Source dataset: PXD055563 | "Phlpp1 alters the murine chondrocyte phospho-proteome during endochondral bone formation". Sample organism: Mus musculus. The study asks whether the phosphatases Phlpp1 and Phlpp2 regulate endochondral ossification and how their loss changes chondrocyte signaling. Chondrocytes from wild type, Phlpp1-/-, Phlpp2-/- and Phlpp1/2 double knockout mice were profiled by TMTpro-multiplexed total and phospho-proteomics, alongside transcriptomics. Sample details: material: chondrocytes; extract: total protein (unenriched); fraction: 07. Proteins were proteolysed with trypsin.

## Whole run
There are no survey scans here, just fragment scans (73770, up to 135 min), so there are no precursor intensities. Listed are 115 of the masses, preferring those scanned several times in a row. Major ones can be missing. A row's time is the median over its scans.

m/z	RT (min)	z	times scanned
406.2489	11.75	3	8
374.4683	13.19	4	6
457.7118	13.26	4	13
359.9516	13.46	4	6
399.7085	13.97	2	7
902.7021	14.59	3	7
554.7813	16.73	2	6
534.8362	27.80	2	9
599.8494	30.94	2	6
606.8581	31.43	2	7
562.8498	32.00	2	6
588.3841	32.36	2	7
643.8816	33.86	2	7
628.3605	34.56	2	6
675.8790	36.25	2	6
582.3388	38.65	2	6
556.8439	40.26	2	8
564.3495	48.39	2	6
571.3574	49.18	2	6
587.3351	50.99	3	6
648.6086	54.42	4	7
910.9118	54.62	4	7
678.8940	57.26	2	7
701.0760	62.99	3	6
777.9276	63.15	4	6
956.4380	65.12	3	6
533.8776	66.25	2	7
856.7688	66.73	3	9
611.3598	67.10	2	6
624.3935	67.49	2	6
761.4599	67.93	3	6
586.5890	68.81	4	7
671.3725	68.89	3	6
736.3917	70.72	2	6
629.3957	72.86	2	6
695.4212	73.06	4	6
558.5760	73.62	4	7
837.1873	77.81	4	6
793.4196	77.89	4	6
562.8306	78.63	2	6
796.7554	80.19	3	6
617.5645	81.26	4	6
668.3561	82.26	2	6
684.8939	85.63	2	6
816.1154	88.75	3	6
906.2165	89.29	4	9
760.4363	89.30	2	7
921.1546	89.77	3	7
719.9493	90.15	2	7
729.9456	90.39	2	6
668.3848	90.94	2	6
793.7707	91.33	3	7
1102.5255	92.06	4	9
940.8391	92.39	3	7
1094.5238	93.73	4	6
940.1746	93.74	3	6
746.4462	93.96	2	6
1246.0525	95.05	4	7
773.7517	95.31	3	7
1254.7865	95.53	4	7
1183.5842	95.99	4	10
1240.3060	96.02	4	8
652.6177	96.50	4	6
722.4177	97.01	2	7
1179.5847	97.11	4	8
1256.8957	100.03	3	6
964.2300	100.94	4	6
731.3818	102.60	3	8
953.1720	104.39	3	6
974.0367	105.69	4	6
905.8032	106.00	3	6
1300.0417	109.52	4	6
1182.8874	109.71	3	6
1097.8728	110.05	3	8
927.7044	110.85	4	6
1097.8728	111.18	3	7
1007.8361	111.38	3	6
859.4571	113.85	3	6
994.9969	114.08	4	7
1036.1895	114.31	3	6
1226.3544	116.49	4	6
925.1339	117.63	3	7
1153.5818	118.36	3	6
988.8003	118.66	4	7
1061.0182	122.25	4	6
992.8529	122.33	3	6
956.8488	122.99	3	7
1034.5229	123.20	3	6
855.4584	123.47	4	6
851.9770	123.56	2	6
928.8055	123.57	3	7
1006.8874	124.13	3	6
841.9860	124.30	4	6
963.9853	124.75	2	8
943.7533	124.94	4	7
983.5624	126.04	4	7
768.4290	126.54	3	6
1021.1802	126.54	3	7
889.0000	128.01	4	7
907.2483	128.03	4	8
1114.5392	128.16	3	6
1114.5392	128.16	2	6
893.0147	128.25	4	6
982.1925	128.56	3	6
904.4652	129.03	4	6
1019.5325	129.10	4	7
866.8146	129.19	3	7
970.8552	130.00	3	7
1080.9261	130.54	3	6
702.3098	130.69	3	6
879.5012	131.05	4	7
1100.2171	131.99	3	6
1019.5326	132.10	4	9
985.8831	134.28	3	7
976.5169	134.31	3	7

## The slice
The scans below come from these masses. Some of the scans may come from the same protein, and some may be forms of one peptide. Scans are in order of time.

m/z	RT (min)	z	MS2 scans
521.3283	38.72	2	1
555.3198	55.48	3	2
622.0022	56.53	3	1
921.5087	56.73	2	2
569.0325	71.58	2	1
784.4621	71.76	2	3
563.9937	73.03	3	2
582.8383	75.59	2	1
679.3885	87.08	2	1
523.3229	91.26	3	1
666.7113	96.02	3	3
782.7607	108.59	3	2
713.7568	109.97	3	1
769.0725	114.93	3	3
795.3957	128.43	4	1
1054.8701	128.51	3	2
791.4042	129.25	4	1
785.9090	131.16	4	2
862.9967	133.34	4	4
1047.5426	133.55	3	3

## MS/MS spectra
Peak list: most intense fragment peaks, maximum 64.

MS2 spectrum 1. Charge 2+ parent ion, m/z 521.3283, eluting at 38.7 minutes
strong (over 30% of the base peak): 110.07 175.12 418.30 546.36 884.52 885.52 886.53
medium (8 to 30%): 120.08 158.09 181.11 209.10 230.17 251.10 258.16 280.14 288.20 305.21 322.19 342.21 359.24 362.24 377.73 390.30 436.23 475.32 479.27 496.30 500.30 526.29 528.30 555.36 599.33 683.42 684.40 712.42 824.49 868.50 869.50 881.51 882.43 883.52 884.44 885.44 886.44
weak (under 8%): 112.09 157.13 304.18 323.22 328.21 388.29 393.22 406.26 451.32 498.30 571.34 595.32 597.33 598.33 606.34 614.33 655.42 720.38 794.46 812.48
First choice: [+304.2071]-GLAHAIR (confident, 99%)
Protein: Glutathione S-transferase Mu 2 (Gstm2, P15626) (or a close relative)
Peak labels: Imm-H (110.07) | Imm-R-NH3 (112.09) | y1-NH3 (158.09) | y1 (175.12) | int(AHA) (280.14) | y2 (288.20) | tag ion (305.21) | int(LAH) (322.19) | b4++ (342.21) | y3 (359.24) | b1 (362.24) | b5++ (377.73) | int(LAHA) (393.22) | b2 (475.32) | y4-NH3 (479.27) | y4 (496.30) | b3 (546.36) | a4 (655.42) | b4 (683.42)

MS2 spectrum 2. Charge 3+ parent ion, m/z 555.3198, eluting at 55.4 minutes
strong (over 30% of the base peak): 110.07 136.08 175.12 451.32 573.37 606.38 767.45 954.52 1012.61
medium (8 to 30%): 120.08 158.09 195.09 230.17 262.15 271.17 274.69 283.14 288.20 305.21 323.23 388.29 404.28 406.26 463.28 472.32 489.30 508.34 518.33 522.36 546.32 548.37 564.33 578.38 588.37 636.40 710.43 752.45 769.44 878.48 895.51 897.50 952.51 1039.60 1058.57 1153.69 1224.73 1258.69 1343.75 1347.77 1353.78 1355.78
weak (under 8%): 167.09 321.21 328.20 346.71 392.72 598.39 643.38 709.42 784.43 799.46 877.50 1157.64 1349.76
First choice: [+304.2071]-TTVYQGHTALLR (confident, 99%)
Protein: Inactive tyrosine-protein kinase 7 (Ptk7, Q8BKG3)
Peak labels: Imm-H (110.07) | Imm-Y (136.08) | y1-NH3 (158.09) | int(GH-CO) (167.09) | y1 (175.12) | int(GH) (195.09) | y2-NH3 (271.17) | y2 (288.20) | tag ion (305.21) | y6-H2O++ (346.71) | b1 (406.26) | y4 (472.32) | b2-H2O (489.30) | y5 (573.37) | a3 (578.38) | b3-H2O (588.37) | b3 (606.38) | y6 (710.43) | y7 (767.45) | b4 (769.44) | y8-H2O (877.50) | y8-NH3 (878.48) | y8 (895.51) | b5 (897.50) | b6 (954.52) | y9 (1058.57) | y10 (1157.64) | y11 (1258.69)

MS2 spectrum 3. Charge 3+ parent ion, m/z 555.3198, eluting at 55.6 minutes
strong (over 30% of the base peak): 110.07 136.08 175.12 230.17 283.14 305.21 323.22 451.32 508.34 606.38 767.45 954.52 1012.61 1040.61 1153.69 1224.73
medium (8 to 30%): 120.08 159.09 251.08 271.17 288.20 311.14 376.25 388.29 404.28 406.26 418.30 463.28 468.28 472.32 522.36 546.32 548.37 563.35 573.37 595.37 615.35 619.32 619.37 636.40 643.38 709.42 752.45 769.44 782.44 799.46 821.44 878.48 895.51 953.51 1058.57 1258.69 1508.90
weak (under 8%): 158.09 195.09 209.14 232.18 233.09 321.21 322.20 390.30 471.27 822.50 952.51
Same precursor as scan 2 and at about the same time. The peaks in common include scan 2's y1, y2, y4, y5, y7, y8, y9 and y11.
First choice: [+304.2071]-TTVYQGHTALLR (confident, 99%)
Protein: Inactive tyrosine-protein kinase 7 (Ptk7, Q8BKG3)
Peak labels: Imm-H (110.07) | Imm-Y (136.08) | y1-NH3 (158.09) | y1 (175.12) | y2 (288.20) | tag ion (305.21) | b1 (406.26) | y4 (472.32) | y5 (573.37) | b3 (606.38) | y7 (767.45) | b4 (769.44) | y8-NH3 (878.48) | y8 (895.51) | b6 (954.52) | y9 (1058.57) | y11 (1258.69)

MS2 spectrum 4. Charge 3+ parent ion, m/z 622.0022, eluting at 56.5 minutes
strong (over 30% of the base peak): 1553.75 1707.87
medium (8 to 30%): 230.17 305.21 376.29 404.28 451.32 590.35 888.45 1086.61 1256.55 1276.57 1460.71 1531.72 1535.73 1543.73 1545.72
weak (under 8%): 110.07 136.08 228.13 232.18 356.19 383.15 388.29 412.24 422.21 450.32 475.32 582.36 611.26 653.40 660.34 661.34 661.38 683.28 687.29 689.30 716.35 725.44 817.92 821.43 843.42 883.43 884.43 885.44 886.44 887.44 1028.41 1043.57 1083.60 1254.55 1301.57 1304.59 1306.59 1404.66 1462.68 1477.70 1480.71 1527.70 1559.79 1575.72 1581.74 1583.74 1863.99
First choice: unidentified

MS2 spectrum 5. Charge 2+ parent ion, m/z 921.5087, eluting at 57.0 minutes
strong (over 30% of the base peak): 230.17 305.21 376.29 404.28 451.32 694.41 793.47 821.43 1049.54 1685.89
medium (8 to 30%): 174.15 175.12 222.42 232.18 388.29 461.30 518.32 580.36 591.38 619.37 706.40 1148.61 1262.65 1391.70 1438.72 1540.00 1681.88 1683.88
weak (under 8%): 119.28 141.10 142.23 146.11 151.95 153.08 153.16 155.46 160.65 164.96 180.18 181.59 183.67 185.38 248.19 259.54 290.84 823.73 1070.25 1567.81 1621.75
First choice: [+304.2071]-VGGTSDVEVNEK[+304.2071] (confident, 99%)
Protein: 60 kDa heat shock protein, mitochondrial (Hspd1, P63038)
Peak labels: tag ion (305.21) | a1 (376.29) | b1 (404.28) | y1 (451.32) | b2 (461.30) | b3 (518.32) | y2 (580.36) | a4 (591.38) | b4 (619.37) | y3 (694.41) | b5 (706.40) | y4 (793.47) | b6 (821.43) | b8 (1049.54) | b9 (1148.61) | b10 (1262.65) | b11 (1391.70) | y11 (1438.72)

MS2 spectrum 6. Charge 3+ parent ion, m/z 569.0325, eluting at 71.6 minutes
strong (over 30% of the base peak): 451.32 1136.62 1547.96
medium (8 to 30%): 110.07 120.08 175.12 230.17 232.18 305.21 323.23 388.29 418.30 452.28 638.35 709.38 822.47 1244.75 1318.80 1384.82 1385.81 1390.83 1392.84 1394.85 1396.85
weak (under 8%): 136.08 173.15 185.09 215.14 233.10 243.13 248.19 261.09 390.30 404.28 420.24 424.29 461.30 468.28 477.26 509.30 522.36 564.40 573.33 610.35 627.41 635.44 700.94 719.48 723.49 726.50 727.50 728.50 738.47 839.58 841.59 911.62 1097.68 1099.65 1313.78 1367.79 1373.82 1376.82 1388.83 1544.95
First choice: [+304.2071]-FGEALK[+304.2071]K[+304.2071] (confident, 98%)
Protein: N-alpha-acetyltransferase 15, NatA auxiliary subunit (Naa15, Q80UM3)
Peak labels: Imm-F (120.08) | tag ion (305.21) | a1 (424.29) | y1 (451.32) | b1 (452.28) | b2 (509.30) | a3 (610.35) | y6++ (627.41) | b3 (638.35) | b4 (709.38) | b5 (822.47)

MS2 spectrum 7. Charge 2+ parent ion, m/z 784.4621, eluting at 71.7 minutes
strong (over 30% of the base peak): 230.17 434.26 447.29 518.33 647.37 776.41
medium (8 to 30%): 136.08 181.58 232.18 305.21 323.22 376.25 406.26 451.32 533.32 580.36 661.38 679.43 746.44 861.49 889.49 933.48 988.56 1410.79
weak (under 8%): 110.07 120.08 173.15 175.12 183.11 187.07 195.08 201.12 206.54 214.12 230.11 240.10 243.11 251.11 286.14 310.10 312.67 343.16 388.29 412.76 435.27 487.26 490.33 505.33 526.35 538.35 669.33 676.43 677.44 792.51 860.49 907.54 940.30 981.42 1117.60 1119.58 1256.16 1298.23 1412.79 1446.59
First choice: [+304.2071]-EVQDIVEK[+304.2071] (confident, 99%)
Protein: Rab5 GDP/GTP exchange factor (Rabgef1, Q9JM13)
Peak labels: tag ion (305.21) | int(VQD) (343.16) | a1 (406.26) | b1 (434.26) | y1 (451.32) | a2 (505.33) | b2 (533.32) | y2 (580.36) | b3 (661.38) | y3 (679.43) | b4 (776.41) | y4 (792.51) | a5 (861.49) | b5 (889.49) | y5 (907.54) | b6 (988.56) | b7 (1117.60)

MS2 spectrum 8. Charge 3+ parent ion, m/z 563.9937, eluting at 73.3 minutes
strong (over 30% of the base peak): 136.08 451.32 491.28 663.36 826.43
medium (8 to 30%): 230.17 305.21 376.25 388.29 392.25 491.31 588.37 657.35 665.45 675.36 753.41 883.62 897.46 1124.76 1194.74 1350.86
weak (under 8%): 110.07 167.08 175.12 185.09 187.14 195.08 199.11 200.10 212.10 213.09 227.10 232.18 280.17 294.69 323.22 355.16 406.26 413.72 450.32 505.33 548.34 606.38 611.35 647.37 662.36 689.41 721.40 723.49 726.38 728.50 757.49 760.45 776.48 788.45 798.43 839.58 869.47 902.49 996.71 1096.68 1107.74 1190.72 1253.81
First choice: [+304.2071]-SVGDYAQTLK[+304.2071] (confident, 99%)
Protein: Transmembrane protein 209 (Tmem209, Q8BRG8)
Peak labels: Imm-Y (136.08) | int(AQ) (200.10) | tag ion (305.21) | b1 (392.25) | y1 (451.32) | b2 (491.31) | b3 (548.34) | b4 (663.36) | y3 (665.45) | y4-NH3 (776.48) | a5 (798.43) | b5 (826.43) | a6 (869.47) | b6 (897.46)

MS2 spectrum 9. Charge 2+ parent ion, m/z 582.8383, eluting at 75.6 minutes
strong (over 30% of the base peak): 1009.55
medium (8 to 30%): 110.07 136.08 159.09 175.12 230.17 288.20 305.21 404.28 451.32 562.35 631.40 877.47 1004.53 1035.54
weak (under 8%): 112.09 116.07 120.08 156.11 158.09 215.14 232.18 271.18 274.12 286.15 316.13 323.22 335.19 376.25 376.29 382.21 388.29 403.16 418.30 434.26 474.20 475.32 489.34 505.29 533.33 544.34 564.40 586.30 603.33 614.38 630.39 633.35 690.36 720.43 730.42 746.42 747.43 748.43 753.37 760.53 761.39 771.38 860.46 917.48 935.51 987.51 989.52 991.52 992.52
First choice: [+304.2071]-VASWELR (confident, 99%)
Protein: SWI/SNF-related matrix-associated actin-dependent regulator of chromatin subfamily D member 1 (Smarcd1, Q61466) (or a close relative)
Peak labels: Imm-R-NH3 (112.09) | y1-NH3 (158.09) | Imm-W (159.09) | y1 (175.12) | y2-NH3 (271.18) | y2 (288.20) | tag ion (305.21) | a1 (376.29) | int(SWE) (403.16) | b1 (404.28) | int(ASWE) (474.20) | b2 (475.32) | b3-H2O (544.34) | b3 (562.35) | y4-NH3 (586.30) | y4 (603.33) | y5 (690.36) | a4 (720.43) | b4-H2O (730.42) | b4 (748.43) | y6 (761.39) | b5 (877.47)

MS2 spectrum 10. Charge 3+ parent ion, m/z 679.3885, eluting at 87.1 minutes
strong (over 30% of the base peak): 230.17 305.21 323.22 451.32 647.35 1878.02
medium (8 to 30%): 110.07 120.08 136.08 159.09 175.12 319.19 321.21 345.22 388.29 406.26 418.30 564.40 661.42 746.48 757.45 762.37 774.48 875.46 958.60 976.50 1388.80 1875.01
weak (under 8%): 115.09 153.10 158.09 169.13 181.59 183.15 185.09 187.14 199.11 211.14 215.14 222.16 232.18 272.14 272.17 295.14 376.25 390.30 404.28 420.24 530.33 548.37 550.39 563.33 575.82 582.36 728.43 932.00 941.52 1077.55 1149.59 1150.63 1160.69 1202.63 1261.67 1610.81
First choice: [+304.2071]-RAIELATTLDGSLTNR picked at isotope +1 (confident, 99%)
Protein: N-alpha-acetyltransferase 15, NatA auxiliary subunit (Naa15, Q80UM3)
Peak labels: y1-NH3 (158.09) | y1 (175.12) | y2-NH3 (272.14) | tag ion (305.21) | b3++ (323.22) | b7++ (530.33) | y6 (647.35) | a4 (746.48) | b4-NH3 (757.45) | y7 (762.37) | b4 (774.48) | y8 (875.46) | b6 (958.60) | y9 (976.50) | y10 (1077.55) | b8 (1160.69) | y12 (1261.67) | b10 (1388.80)

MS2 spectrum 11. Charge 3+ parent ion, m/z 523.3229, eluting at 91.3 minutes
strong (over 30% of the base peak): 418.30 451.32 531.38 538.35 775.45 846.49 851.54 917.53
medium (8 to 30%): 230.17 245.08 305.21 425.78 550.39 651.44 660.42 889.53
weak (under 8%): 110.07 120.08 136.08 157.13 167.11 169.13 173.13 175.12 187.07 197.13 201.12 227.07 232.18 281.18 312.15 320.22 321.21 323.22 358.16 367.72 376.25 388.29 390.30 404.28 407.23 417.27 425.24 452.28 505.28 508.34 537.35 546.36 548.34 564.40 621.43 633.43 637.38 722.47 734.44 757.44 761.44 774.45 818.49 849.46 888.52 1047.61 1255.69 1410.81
First choice: [+304.2071]-LLEDAALSK[+304.2071] (confident, 99%)
Protein: SWI/SNF-related matrix-associated actin-dependent regulator of chromatin subfamily D member 1 (Smarcd1, Q61466)
Peak labels: int(LS-CO) (173.13) | int(DA) (187.07) | int(LS) (201.12) | int(ED-H2O) (227.07) | int(ED) (245.08) | tag ion (305.21) | int(LED) (358.16) | a1 (390.30) | b1 (418.30) | y1 (451.32) | b2 (531.38) | y2 (538.35) | y3-H2O (633.43) | y3 (651.44) | b3 (660.42) | y4 (722.47) | b4-H2O (757.44) | b4 (775.45) | a5 (818.49) | b5 (846.49) | a6 (889.53) | b6 (917.53)

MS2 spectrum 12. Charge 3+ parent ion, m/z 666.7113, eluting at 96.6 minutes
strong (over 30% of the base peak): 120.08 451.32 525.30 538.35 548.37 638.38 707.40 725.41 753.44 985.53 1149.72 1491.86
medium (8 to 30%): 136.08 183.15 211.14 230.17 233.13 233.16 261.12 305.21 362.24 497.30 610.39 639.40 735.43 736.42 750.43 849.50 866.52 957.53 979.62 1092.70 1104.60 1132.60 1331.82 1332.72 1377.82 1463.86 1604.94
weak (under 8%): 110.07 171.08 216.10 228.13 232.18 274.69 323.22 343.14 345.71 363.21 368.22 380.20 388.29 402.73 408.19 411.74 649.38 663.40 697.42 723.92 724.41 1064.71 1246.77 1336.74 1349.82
First choice: [+304.2071]-GYISPYFINTSK[+304.2071] (confident, 99%)
Protein: 60 kDa heat shock protein, mitochondrial (Hspd1, P63038)
Peak labels: Imm-F (120.08) | Imm-Y (136.08) | int(NT) (216.10) | int(IN) (228.13) | int(PY-CO) (233.13) | int(PY) (261.12) | tag ion (305.21) | b1 (362.24) | y4-H2O++ (368.22) | int(PYF) (408.19) | y1 (451.32) | a2 (497.30) | b2 (525.30) | y2 (538.35) | a3 (610.39) | b3 (638.38) | y3 (639.40) | a4 (697.42) | b4-H2O (707.40) | b4 (725.41) | y4-H2O (735.43) | y4-NH3 (736.42) | y4 (753.44) | y5-NH3 (849.50) | y5 (866.52) | a6 (957.53) | b6 (985.53) | a7 (1104.60) | b7 (1132.60)

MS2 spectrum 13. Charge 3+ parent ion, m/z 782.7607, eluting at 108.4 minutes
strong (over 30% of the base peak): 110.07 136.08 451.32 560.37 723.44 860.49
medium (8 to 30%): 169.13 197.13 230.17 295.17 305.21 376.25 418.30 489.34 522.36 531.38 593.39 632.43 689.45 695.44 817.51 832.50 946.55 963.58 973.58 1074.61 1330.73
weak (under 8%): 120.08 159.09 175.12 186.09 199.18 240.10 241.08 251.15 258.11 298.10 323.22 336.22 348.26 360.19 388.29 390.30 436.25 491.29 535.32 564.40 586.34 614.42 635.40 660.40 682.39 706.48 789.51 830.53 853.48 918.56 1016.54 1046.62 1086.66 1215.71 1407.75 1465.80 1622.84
First choice: [+304.2071]-AIAYHLLEDYEMAAK[+304.2071] (confident, 99%)
Protein: N-alpha-acetyltransferase 15, NatA auxiliary subunit (Naa15, Q80UM3)
Peak labels: Imm-H (110.07) | Imm-Y (136.08) | int(HL) (251.15) | tag ion (305.21) | a1 (348.26) | b1 (376.25) | y1 (451.32) | b2 (489.34) | y2 (522.36) | b3 (560.37) | y3 (593.39) | a4 (695.44) | b4 (723.44) | a5 (832.50) | y5 (853.48) | b5 (860.49) | b6 (973.58) | y6 (1016.54) | b7 (1086.66) | b8 (1215.71) | b9 (1330.73) | b11 (1622.84)

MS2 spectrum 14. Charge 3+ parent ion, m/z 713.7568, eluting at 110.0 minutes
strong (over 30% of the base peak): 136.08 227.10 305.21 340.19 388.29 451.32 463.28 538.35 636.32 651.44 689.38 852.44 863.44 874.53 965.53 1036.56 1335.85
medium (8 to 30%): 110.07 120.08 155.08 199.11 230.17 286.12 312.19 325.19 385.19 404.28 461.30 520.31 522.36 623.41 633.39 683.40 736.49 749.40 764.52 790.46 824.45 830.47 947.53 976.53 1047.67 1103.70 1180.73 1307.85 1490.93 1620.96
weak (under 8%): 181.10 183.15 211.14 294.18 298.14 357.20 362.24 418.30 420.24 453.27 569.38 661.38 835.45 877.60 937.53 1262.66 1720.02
First choice: [+304.2071]-GTPEYLAPEIILSK[+304.2071] (confident, 99%)
Protein: cAMP-dependent protein kinase catalytic subunit beta (Prkacb, P68181) (or a close relative)
Peak labels: Imm-Y (136.08) | int(TP-H2O) (181.10) | int(TP) (199.11) | int(PE) (227.10) | int(APE) (298.14) | tag ion (305.21) | int(PEI) (340.19) | b1 (362.24) | y1 (451.32) | int(PEII) (453.27) | b2 (463.28) | y2 (538.35) | y3 (651.44) | a4 (661.38) | b4 (689.38) | y4 (764.52) | y11++ (790.46) | a5 (824.45) | y12-NH3++ (830.47) | b5 (852.44) | y5 (877.60) | a6 (937.53) | b6 (965.53) | b7 (1036.56) | y7 (1103.70) | b9 (1262.66)

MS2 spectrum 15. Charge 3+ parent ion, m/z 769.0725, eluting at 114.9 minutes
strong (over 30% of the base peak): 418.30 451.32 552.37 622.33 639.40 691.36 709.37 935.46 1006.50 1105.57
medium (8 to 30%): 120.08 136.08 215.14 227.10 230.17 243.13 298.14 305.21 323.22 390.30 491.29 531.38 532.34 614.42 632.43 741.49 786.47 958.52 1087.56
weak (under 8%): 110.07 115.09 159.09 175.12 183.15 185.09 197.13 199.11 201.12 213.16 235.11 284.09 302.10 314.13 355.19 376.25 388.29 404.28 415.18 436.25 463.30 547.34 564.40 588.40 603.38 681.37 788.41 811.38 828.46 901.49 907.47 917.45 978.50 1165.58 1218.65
First choice: [+304.2071]-WMSPEAVLEGDFSTK[+304.2071] (confident, 99%)
Protein: Inactive tyrosine-protein kinase 7 (Ptk7, Q8BKG3)
Peak labels: Imm-F (120.08) | Imm-W (159.09) | int(SP) (185.09) | int(PE-CO) (199.11) | int(VL) (213.16) | int(LE-CO) (215.14) | int(PE) (227.10) | int(FS) (235.11) | int(LE) (243.13) | int(EGD-H2O) (284.09) | int(PEA) (298.14) | int(EGD) (302.10) | tag ion (305.21) | int(SPE) (314.13) | int(LEGD) (415.18) | y1 (451.32) | a1 (463.30) | b1 (491.29) | y2 (552.37) | b2 (622.33) | y3 (639.40) | a3 (681.37) | b3-H2O (691.36) | b3 (709.37) | y4 (786.47) | b4-H2O (788.41) | y5 (901.49) | a5 (907.47) | b5-H2O (917.45) | b5 (935.46) | y6 (958.52) | a6 (978.50) | b6 (1006.50) | y7 (1087.56) | b7 (1105.57) | b8 (1218.65)

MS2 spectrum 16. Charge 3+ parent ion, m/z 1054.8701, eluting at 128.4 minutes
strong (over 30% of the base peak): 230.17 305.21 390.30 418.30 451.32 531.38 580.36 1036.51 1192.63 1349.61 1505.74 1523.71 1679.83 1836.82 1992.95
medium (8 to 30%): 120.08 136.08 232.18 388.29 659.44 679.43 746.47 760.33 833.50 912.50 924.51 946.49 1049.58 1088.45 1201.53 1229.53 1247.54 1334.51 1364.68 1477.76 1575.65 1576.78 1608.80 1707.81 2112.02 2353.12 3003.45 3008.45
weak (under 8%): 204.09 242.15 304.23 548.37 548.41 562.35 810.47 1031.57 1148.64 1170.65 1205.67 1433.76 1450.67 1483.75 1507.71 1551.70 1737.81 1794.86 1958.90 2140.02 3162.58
First choice: [+304.2071]-ILQSSSEVGYDAMLGDFVNMVEK[+304.2071] and a sodium ion in place of a proton (+21.982 Da), position not fixed by the fragments (fairly confident, 90%)
Protein: 60 kDa heat shock protein, mitochondrial (Hspd1, P63038)
Peak labels: Imm-F (120.08) | Imm-Y (136.08) | int(LQ) (242.15) | tag ion (305.21) | a1 (390.30) | b1 (418.30) | y1 (451.32) | b2 (531.38) | y2-H2O (562.35) | y2 (580.36) | b3 (659.44) | y3 (679.43) | b4 (746.47) | y4 (810.47) | b5 (833.50) | y5 (924.51) | b7-H2O (1031.57) | b7 (1049.58) | b8 (1148.64) | y7 (1170.65) | b9 (1205.67) | y9 (1364.68) | y10 (1477.76) | b11 (1483.75) | y11 (1608.80) | y12 (1679.83) | y13 (1794.86) | b16 (1992.95) | a17 (2112.02) | b17 (2140.02) | b19 (2353.12) | prec (3162.58)

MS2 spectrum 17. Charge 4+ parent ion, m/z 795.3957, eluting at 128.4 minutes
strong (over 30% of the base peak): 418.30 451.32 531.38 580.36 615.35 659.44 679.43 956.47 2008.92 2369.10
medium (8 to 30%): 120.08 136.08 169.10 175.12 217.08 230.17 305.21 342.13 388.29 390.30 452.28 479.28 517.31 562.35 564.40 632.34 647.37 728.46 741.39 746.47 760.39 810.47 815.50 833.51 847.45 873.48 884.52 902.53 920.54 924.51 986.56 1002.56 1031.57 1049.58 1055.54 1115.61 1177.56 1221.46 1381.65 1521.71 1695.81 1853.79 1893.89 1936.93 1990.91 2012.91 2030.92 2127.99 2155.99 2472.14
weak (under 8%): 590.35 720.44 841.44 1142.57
Relative to scan 16, this peptide measures about 15.97 Da heavier. Recurring here: scan 16's b4, b5, b7, y1, y2, y3, y4 and y5. Moved by the same mass: that scan's b16 to 2008.92, b17 to 2155.99, b19 to 2369.10.
First choice: [+304.2071]-ILQSSSEVGYDAMLGDFVNMVEK[+304.2071] and a calcium ion in place of two protons (+37.947 Da), position not fixed by the fragments (fairly confident, 90%)
Protein: 60 kDa heat shock protein, mitochondrial (Hspd1, P63038)
Peak labels: Imm-F (120.08) | Imm-Y (136.08) | int(SE) (217.08) | tag ion (305.21) | a1 (390.30) | b1 (418.30) | y1 (451.32) | b2 (531.38) | y2-H2O (562.35) | y2 (580.36) | b3 (659.44) | y3 (679.43) | b4-H2O (728.46) | b4 (746.47) | y4 (810.47) | b5-H2O (815.50) | b5 (833.51) | b6-H2O (902.53) | b6 (920.54) | y5 (924.51) | b7-H2O (1031.57) | b7 (1049.58) | b11 (1521.71) | b15 (1893.89) | b16-H2O (1990.91) | b16 (2008.92) | y15-H2O (2012.91) | y15 (2030.92) | a17 (2127.99) | b17 (2155.99) | b19 (2369.10)

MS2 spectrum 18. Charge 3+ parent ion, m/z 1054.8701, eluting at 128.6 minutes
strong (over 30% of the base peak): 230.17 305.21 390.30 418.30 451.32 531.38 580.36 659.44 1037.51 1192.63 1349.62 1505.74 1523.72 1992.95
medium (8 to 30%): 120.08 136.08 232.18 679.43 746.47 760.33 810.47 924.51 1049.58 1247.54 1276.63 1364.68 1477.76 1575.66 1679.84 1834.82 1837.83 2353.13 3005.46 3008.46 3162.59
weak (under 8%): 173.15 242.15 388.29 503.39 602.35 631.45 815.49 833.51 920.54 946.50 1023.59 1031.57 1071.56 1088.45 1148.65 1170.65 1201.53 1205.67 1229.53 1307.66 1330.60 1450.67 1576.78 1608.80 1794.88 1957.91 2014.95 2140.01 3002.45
Same precursor as scan 16 and at about the same time. Shared peaks include scan 16's y4, y5, y7, y9, y10, y11, y12 and y13.
First choice: [+304.2071]-ILQSSSEVGYDAMLGDFVNMVEK[+304.2071] with a sodium ion in place of a proton (+21.982 Da); the site is not settled (fairly confident, 90%)
Protein: 60 kDa heat shock protein, mitochondrial (Hspd1, P63038)
Peak labels: Imm-F (120.08) | Imm-Y (136.08) | int(LQ) (242.15) | tag ion (305.21) | a1 (390.30) | b1 (418.30) | y1 (451.32) | a2 (503.39) | b2 (531.38) | y2 (580.36) | a3 (631.45) | b3 (659.44) | y3 (679.43) | b4 (746.47) | y4 (810.47) | b5-H2O (815.49) | b5 (833.51) | b6 (920.54) | y5 (924.51) | y6 (1023.59) | b7-H2O (1031.57) | b7 (1049.58) | b8 (1148.65) | y7 (1170.65) | b9 (1205.67) | y8 (1307.66) | y9 (1364.68) | y10 (1477.76) | y11 (1608.80) | y12 (1679.84) | y13 (1794.88) | b16 (1992.95) | y15 (2014.95) | b17 (2140.01) | b19 (2353.13) | prec (3162.59)

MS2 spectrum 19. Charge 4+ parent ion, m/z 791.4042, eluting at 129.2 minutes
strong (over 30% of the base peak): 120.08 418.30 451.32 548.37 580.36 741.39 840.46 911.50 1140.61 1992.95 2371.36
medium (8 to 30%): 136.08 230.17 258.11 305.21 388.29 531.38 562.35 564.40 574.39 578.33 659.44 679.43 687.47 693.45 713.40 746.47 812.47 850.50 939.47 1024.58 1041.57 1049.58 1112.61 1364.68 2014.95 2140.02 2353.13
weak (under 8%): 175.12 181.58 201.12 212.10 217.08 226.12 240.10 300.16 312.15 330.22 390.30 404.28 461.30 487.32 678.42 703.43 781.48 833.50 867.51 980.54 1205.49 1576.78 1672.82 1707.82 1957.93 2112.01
Same neutral mass as scan 16, in a different charge state. A modification may sit on another residue here, which would move the fragments between the two sites. Shared peaks include scan 16's b5, b7, b16, b17, b19, y1, y2 and y3.
First choice: [+304.2071]-ILQSSSEVGYDAMLGDFVNMVEK[+304.2071] + a sodium ion in place of a proton (+21.982 Da) (site open) (fairly confident, 90%)
Protein: 60 kDa heat shock protein, mitochondrial (Hspd1, P63038)
Peak labels: Imm-F (120.08) | Imm-Y (136.08) | int(SE) (217.08) | tag ion (305.21) | a1 (390.30) | b1 (418.30) | y1 (451.32) | b2 (531.38) | y2-H2O (562.35) | y2 (580.36) | b3 (659.44) | y3 (679.43) | b4 (746.47) | b5 (833.50) | b7 (1049.58) | b12 (1576.78) | b13 (1707.82) | y14 (1957.93) | b16 (1992.95) | y15 (2014.95) | a17 (2112.01) | b17 (2140.02) | b19 (2353.13)

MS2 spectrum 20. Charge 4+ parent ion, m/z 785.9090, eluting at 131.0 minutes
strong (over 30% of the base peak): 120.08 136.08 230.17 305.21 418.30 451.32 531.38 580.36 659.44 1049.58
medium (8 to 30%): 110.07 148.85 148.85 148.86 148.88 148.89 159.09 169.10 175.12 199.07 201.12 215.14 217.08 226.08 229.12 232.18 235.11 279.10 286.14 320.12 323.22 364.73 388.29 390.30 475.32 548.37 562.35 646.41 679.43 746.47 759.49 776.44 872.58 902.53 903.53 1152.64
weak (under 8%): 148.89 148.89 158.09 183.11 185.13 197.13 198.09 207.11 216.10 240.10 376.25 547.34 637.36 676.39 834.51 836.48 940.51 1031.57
Against scan 19, this peptide measures about 21.98 Da lighter. The peaks in common include scan 19's b1, b2, b3, b4, b7, y1, y2 and y3.
First choice: [+304.2071]-ILQSSSEVGYDAMLGDFVNMVEK[+304.2071] (fairly confident, 90%)
Protein: 60 kDa heat shock protein, mitochondrial (Hspd1, P63038)
Peak labels: Imm-F (120.08) | Imm-Y (136.08) | int(QS-H2O) (198.09) | int(SE-H2O) (199.07) | int(EV-CO) (201.12) | int(QS) (216.10) | int(SE) (217.08) | int(EV) (229.12) | int(YD) (279.10) | int(EVG) (286.14) | tag ion (305.21) | int(GDF) (320.12) | a1 (390.30) | b1 (418.30) | y1 (451.32) | b2 (531.38) | y2-H2O (562.35) | y2 (580.36) | b3 (659.44) | y3 (679.43) | b4 (746.47) | b6-H2O (902.53) | b6-H2O 13C (903.53) | b7-H2O (1031.57) | b7 (1049.58) | y7-H2O (1152.64)

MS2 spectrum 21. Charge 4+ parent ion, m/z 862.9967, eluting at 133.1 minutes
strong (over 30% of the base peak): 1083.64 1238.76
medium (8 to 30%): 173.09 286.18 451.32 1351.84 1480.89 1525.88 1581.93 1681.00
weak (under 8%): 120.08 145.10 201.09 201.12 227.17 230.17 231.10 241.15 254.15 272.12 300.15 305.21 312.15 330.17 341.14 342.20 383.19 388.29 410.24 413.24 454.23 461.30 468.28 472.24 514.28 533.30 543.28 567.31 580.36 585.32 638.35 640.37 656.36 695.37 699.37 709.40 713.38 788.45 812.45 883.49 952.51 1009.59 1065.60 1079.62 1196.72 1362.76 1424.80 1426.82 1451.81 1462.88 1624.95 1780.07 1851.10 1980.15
First choice: TALLDAAGVASLLTTAEAVVTEIPK[+304.2071]EEK[+304.2071] (confident, 99%)
Protein: 60 kDa heat shock protein, mitochondrial (Hspd1, P63038)
Peak labels: a2 (145.10) | b2 (173.09) | int(AE) (201.09) | int(SL) (201.12) | int(LL) (227.17) | int(TE) (231.10) | int(AEA) (272.12) | b3 (286.18) | int(LDA) (300.15) | tag ion (305.21) | int(VTE-H2O) (312.15) | int(VTE) (330.17) | int(LLD) (342.20) | int(ALLD) (413.24) | y1 (451.32) | b5 (514.28) | b6-H2O (567.31) | y2 (580.36) | b6 (585.32) | b7-H2O (638.35) | b7 (656.36) | b8-H2O (695.37) | y3 (709.40) | b8 (713.38) | int(PK[+304.2071]EE) (788.45) | b9 (812.45) | b10 (883.49) | b11-H2O (952.51) | b12-H2O (1065.60) | y5 (1238.76) | y6 (1351.84) | b16-H2O (1451.81) | y7-H2O (1462.88) | y7 (1480.89) | y8 (1581.93) | y9 (1681.00) | y10 (1780.07) | y11 (1851.10) | y12 (1980.15)

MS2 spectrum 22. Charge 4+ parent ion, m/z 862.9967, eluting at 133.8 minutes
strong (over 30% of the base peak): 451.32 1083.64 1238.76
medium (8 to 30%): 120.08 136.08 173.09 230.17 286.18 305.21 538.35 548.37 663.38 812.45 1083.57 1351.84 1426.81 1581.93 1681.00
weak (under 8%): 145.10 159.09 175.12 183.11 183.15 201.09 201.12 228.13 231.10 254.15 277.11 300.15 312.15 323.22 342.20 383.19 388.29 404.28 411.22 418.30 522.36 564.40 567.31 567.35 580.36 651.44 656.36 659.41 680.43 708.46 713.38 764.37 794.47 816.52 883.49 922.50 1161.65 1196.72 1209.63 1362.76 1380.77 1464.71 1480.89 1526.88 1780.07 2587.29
Same precursor as scan 21. Shared peaks include that scan's y1, y2, y5, y6, y7, y8, y9 and y10.
First choice: TALLDAAGVASLLTTAEAVVTEIPK[+304.2071]EEK[+304.2071] (confident, 99%)
Protein: 60 kDa heat shock protein, mitochondrial (Hspd1, P63038)
Peak labels: a2 (145.10) | b2 (173.09) | int(SL-H2O) (183.11) | int(AE) (201.09) | int(SL) (201.12) | int(AGV) (228.13) | int(TE) (231.10) | b3 (286.18) | int(LDA) (300.15) | tag ion (305.21) | int(LLD) (342.20) | y1 (451.32) | b6-H2O (567.31) | y2 (580.36) | b7 (656.36) | b8 (713.38) | b9 (812.45) | b10 (883.49) | y5 (1238.76) | y6 (1351.84) | b15-H2O (1380.77) | y7 (1480.89) | y8 (1581.93) | y9 (1681.00) | y10 (1780.07)

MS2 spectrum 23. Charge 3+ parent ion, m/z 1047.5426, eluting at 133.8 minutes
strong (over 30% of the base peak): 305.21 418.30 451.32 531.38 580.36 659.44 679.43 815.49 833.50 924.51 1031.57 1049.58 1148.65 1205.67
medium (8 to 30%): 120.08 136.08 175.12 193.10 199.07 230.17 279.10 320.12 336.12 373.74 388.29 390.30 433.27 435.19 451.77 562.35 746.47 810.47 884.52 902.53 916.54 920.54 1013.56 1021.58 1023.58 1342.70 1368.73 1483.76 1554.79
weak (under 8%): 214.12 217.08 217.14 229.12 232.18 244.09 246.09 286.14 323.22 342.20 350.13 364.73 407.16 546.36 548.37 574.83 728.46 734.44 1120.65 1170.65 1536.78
The same neutral mass as scan 20, in a different charge state, but 3 min later. Recurring here: that scan's b1, b2, b3, b4, b7, y1, y2 and y3.
First choice: [+304.2071]-ILQSSSEVGYDAMLGDFVNMVEK[+304.2071] (confident, 99%)
Protein: 60 kDa heat shock protein, mitochondrial (Hspd1, P63038)
Peak labels: Imm-F (120.08) | Imm-Y (136.08) | int(SE-H2O) (199.07) | int(VN) (214.12) | int(SE) (217.08) | int(EV) (229.12) | int(NM) (246.09) | int(YD) (279.10) | int(EVG) (286.14) | tag ion (305.21) | int(GDF) (320.12) | int(GYD) (336.12) | int(YDA) (350.13) | a1 (390.30) | int(GYDA) (407.16) | b1 (418.30) | int(VGYD) (435.19) | y1 (451.32) | b2 (531.38) | y2-H2O (562.35) | y2 (580.36) | b3 (659.44) | y3 (679.43) | b4-H2O (728.46) | b4 (746.47) | y4 (810.47) | b5-H2O (815.49) | b5 (833.50) | b6-H2O (902.53) | b6 (920.54) | y5 (924.51) | a7 (1021.58) | y6 (1023.58) | b7-H2O (1031.57) | b7 (1049.58) | a8 (1120.65) | b8 (1148.65) | y7 (1170.65) | b9 (1205.67) | y9 (1342.70) | b10 (1368.73) | b11 (1483.76) | b12-H2O (1536.78) | b12 (1554.79)

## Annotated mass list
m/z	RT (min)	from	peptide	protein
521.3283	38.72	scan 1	[+304.2071]-GLAHAIR	Gstm2 (or a close relative)
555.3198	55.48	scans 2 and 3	[+304.2071]-TTVYQGHTALLR	Ptk7
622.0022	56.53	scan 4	unknown	-
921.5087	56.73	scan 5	[+304.2071]-VGGTSDVEVNEK[+304.2071]	Hspd1
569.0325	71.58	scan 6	[+304.2071]-FGEALK[+304.2071]K[+304.2071]	Naa15
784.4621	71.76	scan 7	[+304.2071]-EVQDIVEK[+304.2071]	Rabgef1
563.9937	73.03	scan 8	[+304.2071]-SVGDYAQTLK[+304.2071]	Tmem209
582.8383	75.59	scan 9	[+304.2071]-VASWELR	Smarcd1 (or a close relative)
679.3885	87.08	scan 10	[+304.2071]-RAIELATTLDGSLTNR picked at isotope +1	Naa15
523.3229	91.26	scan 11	[+304.2071]-LLEDAALSK[+304.2071]	Smarcd1
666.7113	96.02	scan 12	[+304.2071]-GYISPYFINTSK[+304.2071]	Hspd1
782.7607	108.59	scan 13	[+304.2071]-AIAYHLLEDYEMAAK[+304.2071]	Naa15
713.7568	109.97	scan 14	[+304.2071]-GTPEYLAPEIILSK[+304.2071]	Prkacb (or a close relative)
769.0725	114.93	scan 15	[+304.2071]-WMSPEAVLEGDFSTK[+304.2071]	Ptk7
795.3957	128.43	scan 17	[+304.2071]-ILQSSSEVGYDAMLGDFVNMVEK[+304.2071] plus a calcium ion in place of two protons (+37.947 Da), site not determined	Hspd1
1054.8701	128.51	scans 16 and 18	[+304.2071]-ILQSSSEVGYDAMLGDFVNMVEK[+304.2071] with a sodium ion in place of a proton (+21.982 Da) (unlocalised)	Hspd1
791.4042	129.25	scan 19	[+304.2071]-ILQSSSEVGYDAMLGDFVNMVEK[+304.2071] + a sodium ion in place of a proton (+21.982 Da) (site open)	Hspd1
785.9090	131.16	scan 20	[+304.2071]-ILQSSSEVGYDAMLGDFVNMVEK[+304.2071]	Hspd1
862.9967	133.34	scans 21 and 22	TALLDAAGVASLLTTAEAVVTEIPK[+304.2071]EEK[+304.2071]	Hspd1
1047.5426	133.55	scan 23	[+304.2071]-ILQSSSEVGYDAMLGDFVNMVEK[+304.2071]	Hspd1

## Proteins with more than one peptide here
- Scans 2, 3 and 15: 2 peptides of Inactive tyrosine-protein kinase 7 (Ptk7, Q8BKG3). These scans cover residues 593-604 and 964-978 of its 1062 residues.
- Scans 5, 12, 16, 17, 18, 19, 20, 21, 22 and 23: 4 peptides of 60 kDa heat shock protein, mitochondrial (Hspd1, P63038). These scans cover residues 222-233, 406-417, 494-516 and 527-554 of its 573 residues.
- Scans 6, 10 and 13: 3 peptides of N-alpha-acetyltransferase 15, NatA auxiliary subunit (Naa15, Q80UM3). These scans cover residues 155-169, 501-507 and 781-796 of its 865 residues.
- Scans 9 and 11: 2 peptides of SWI/SNF-related matrix-associated actin-dependent regulator of chromatin subfamily D member 1 (Smarcd1, Q61466). These scans cover residues 204-210 and 215-223 of its 515 residues. 1 of the peptides could also come from a close relative.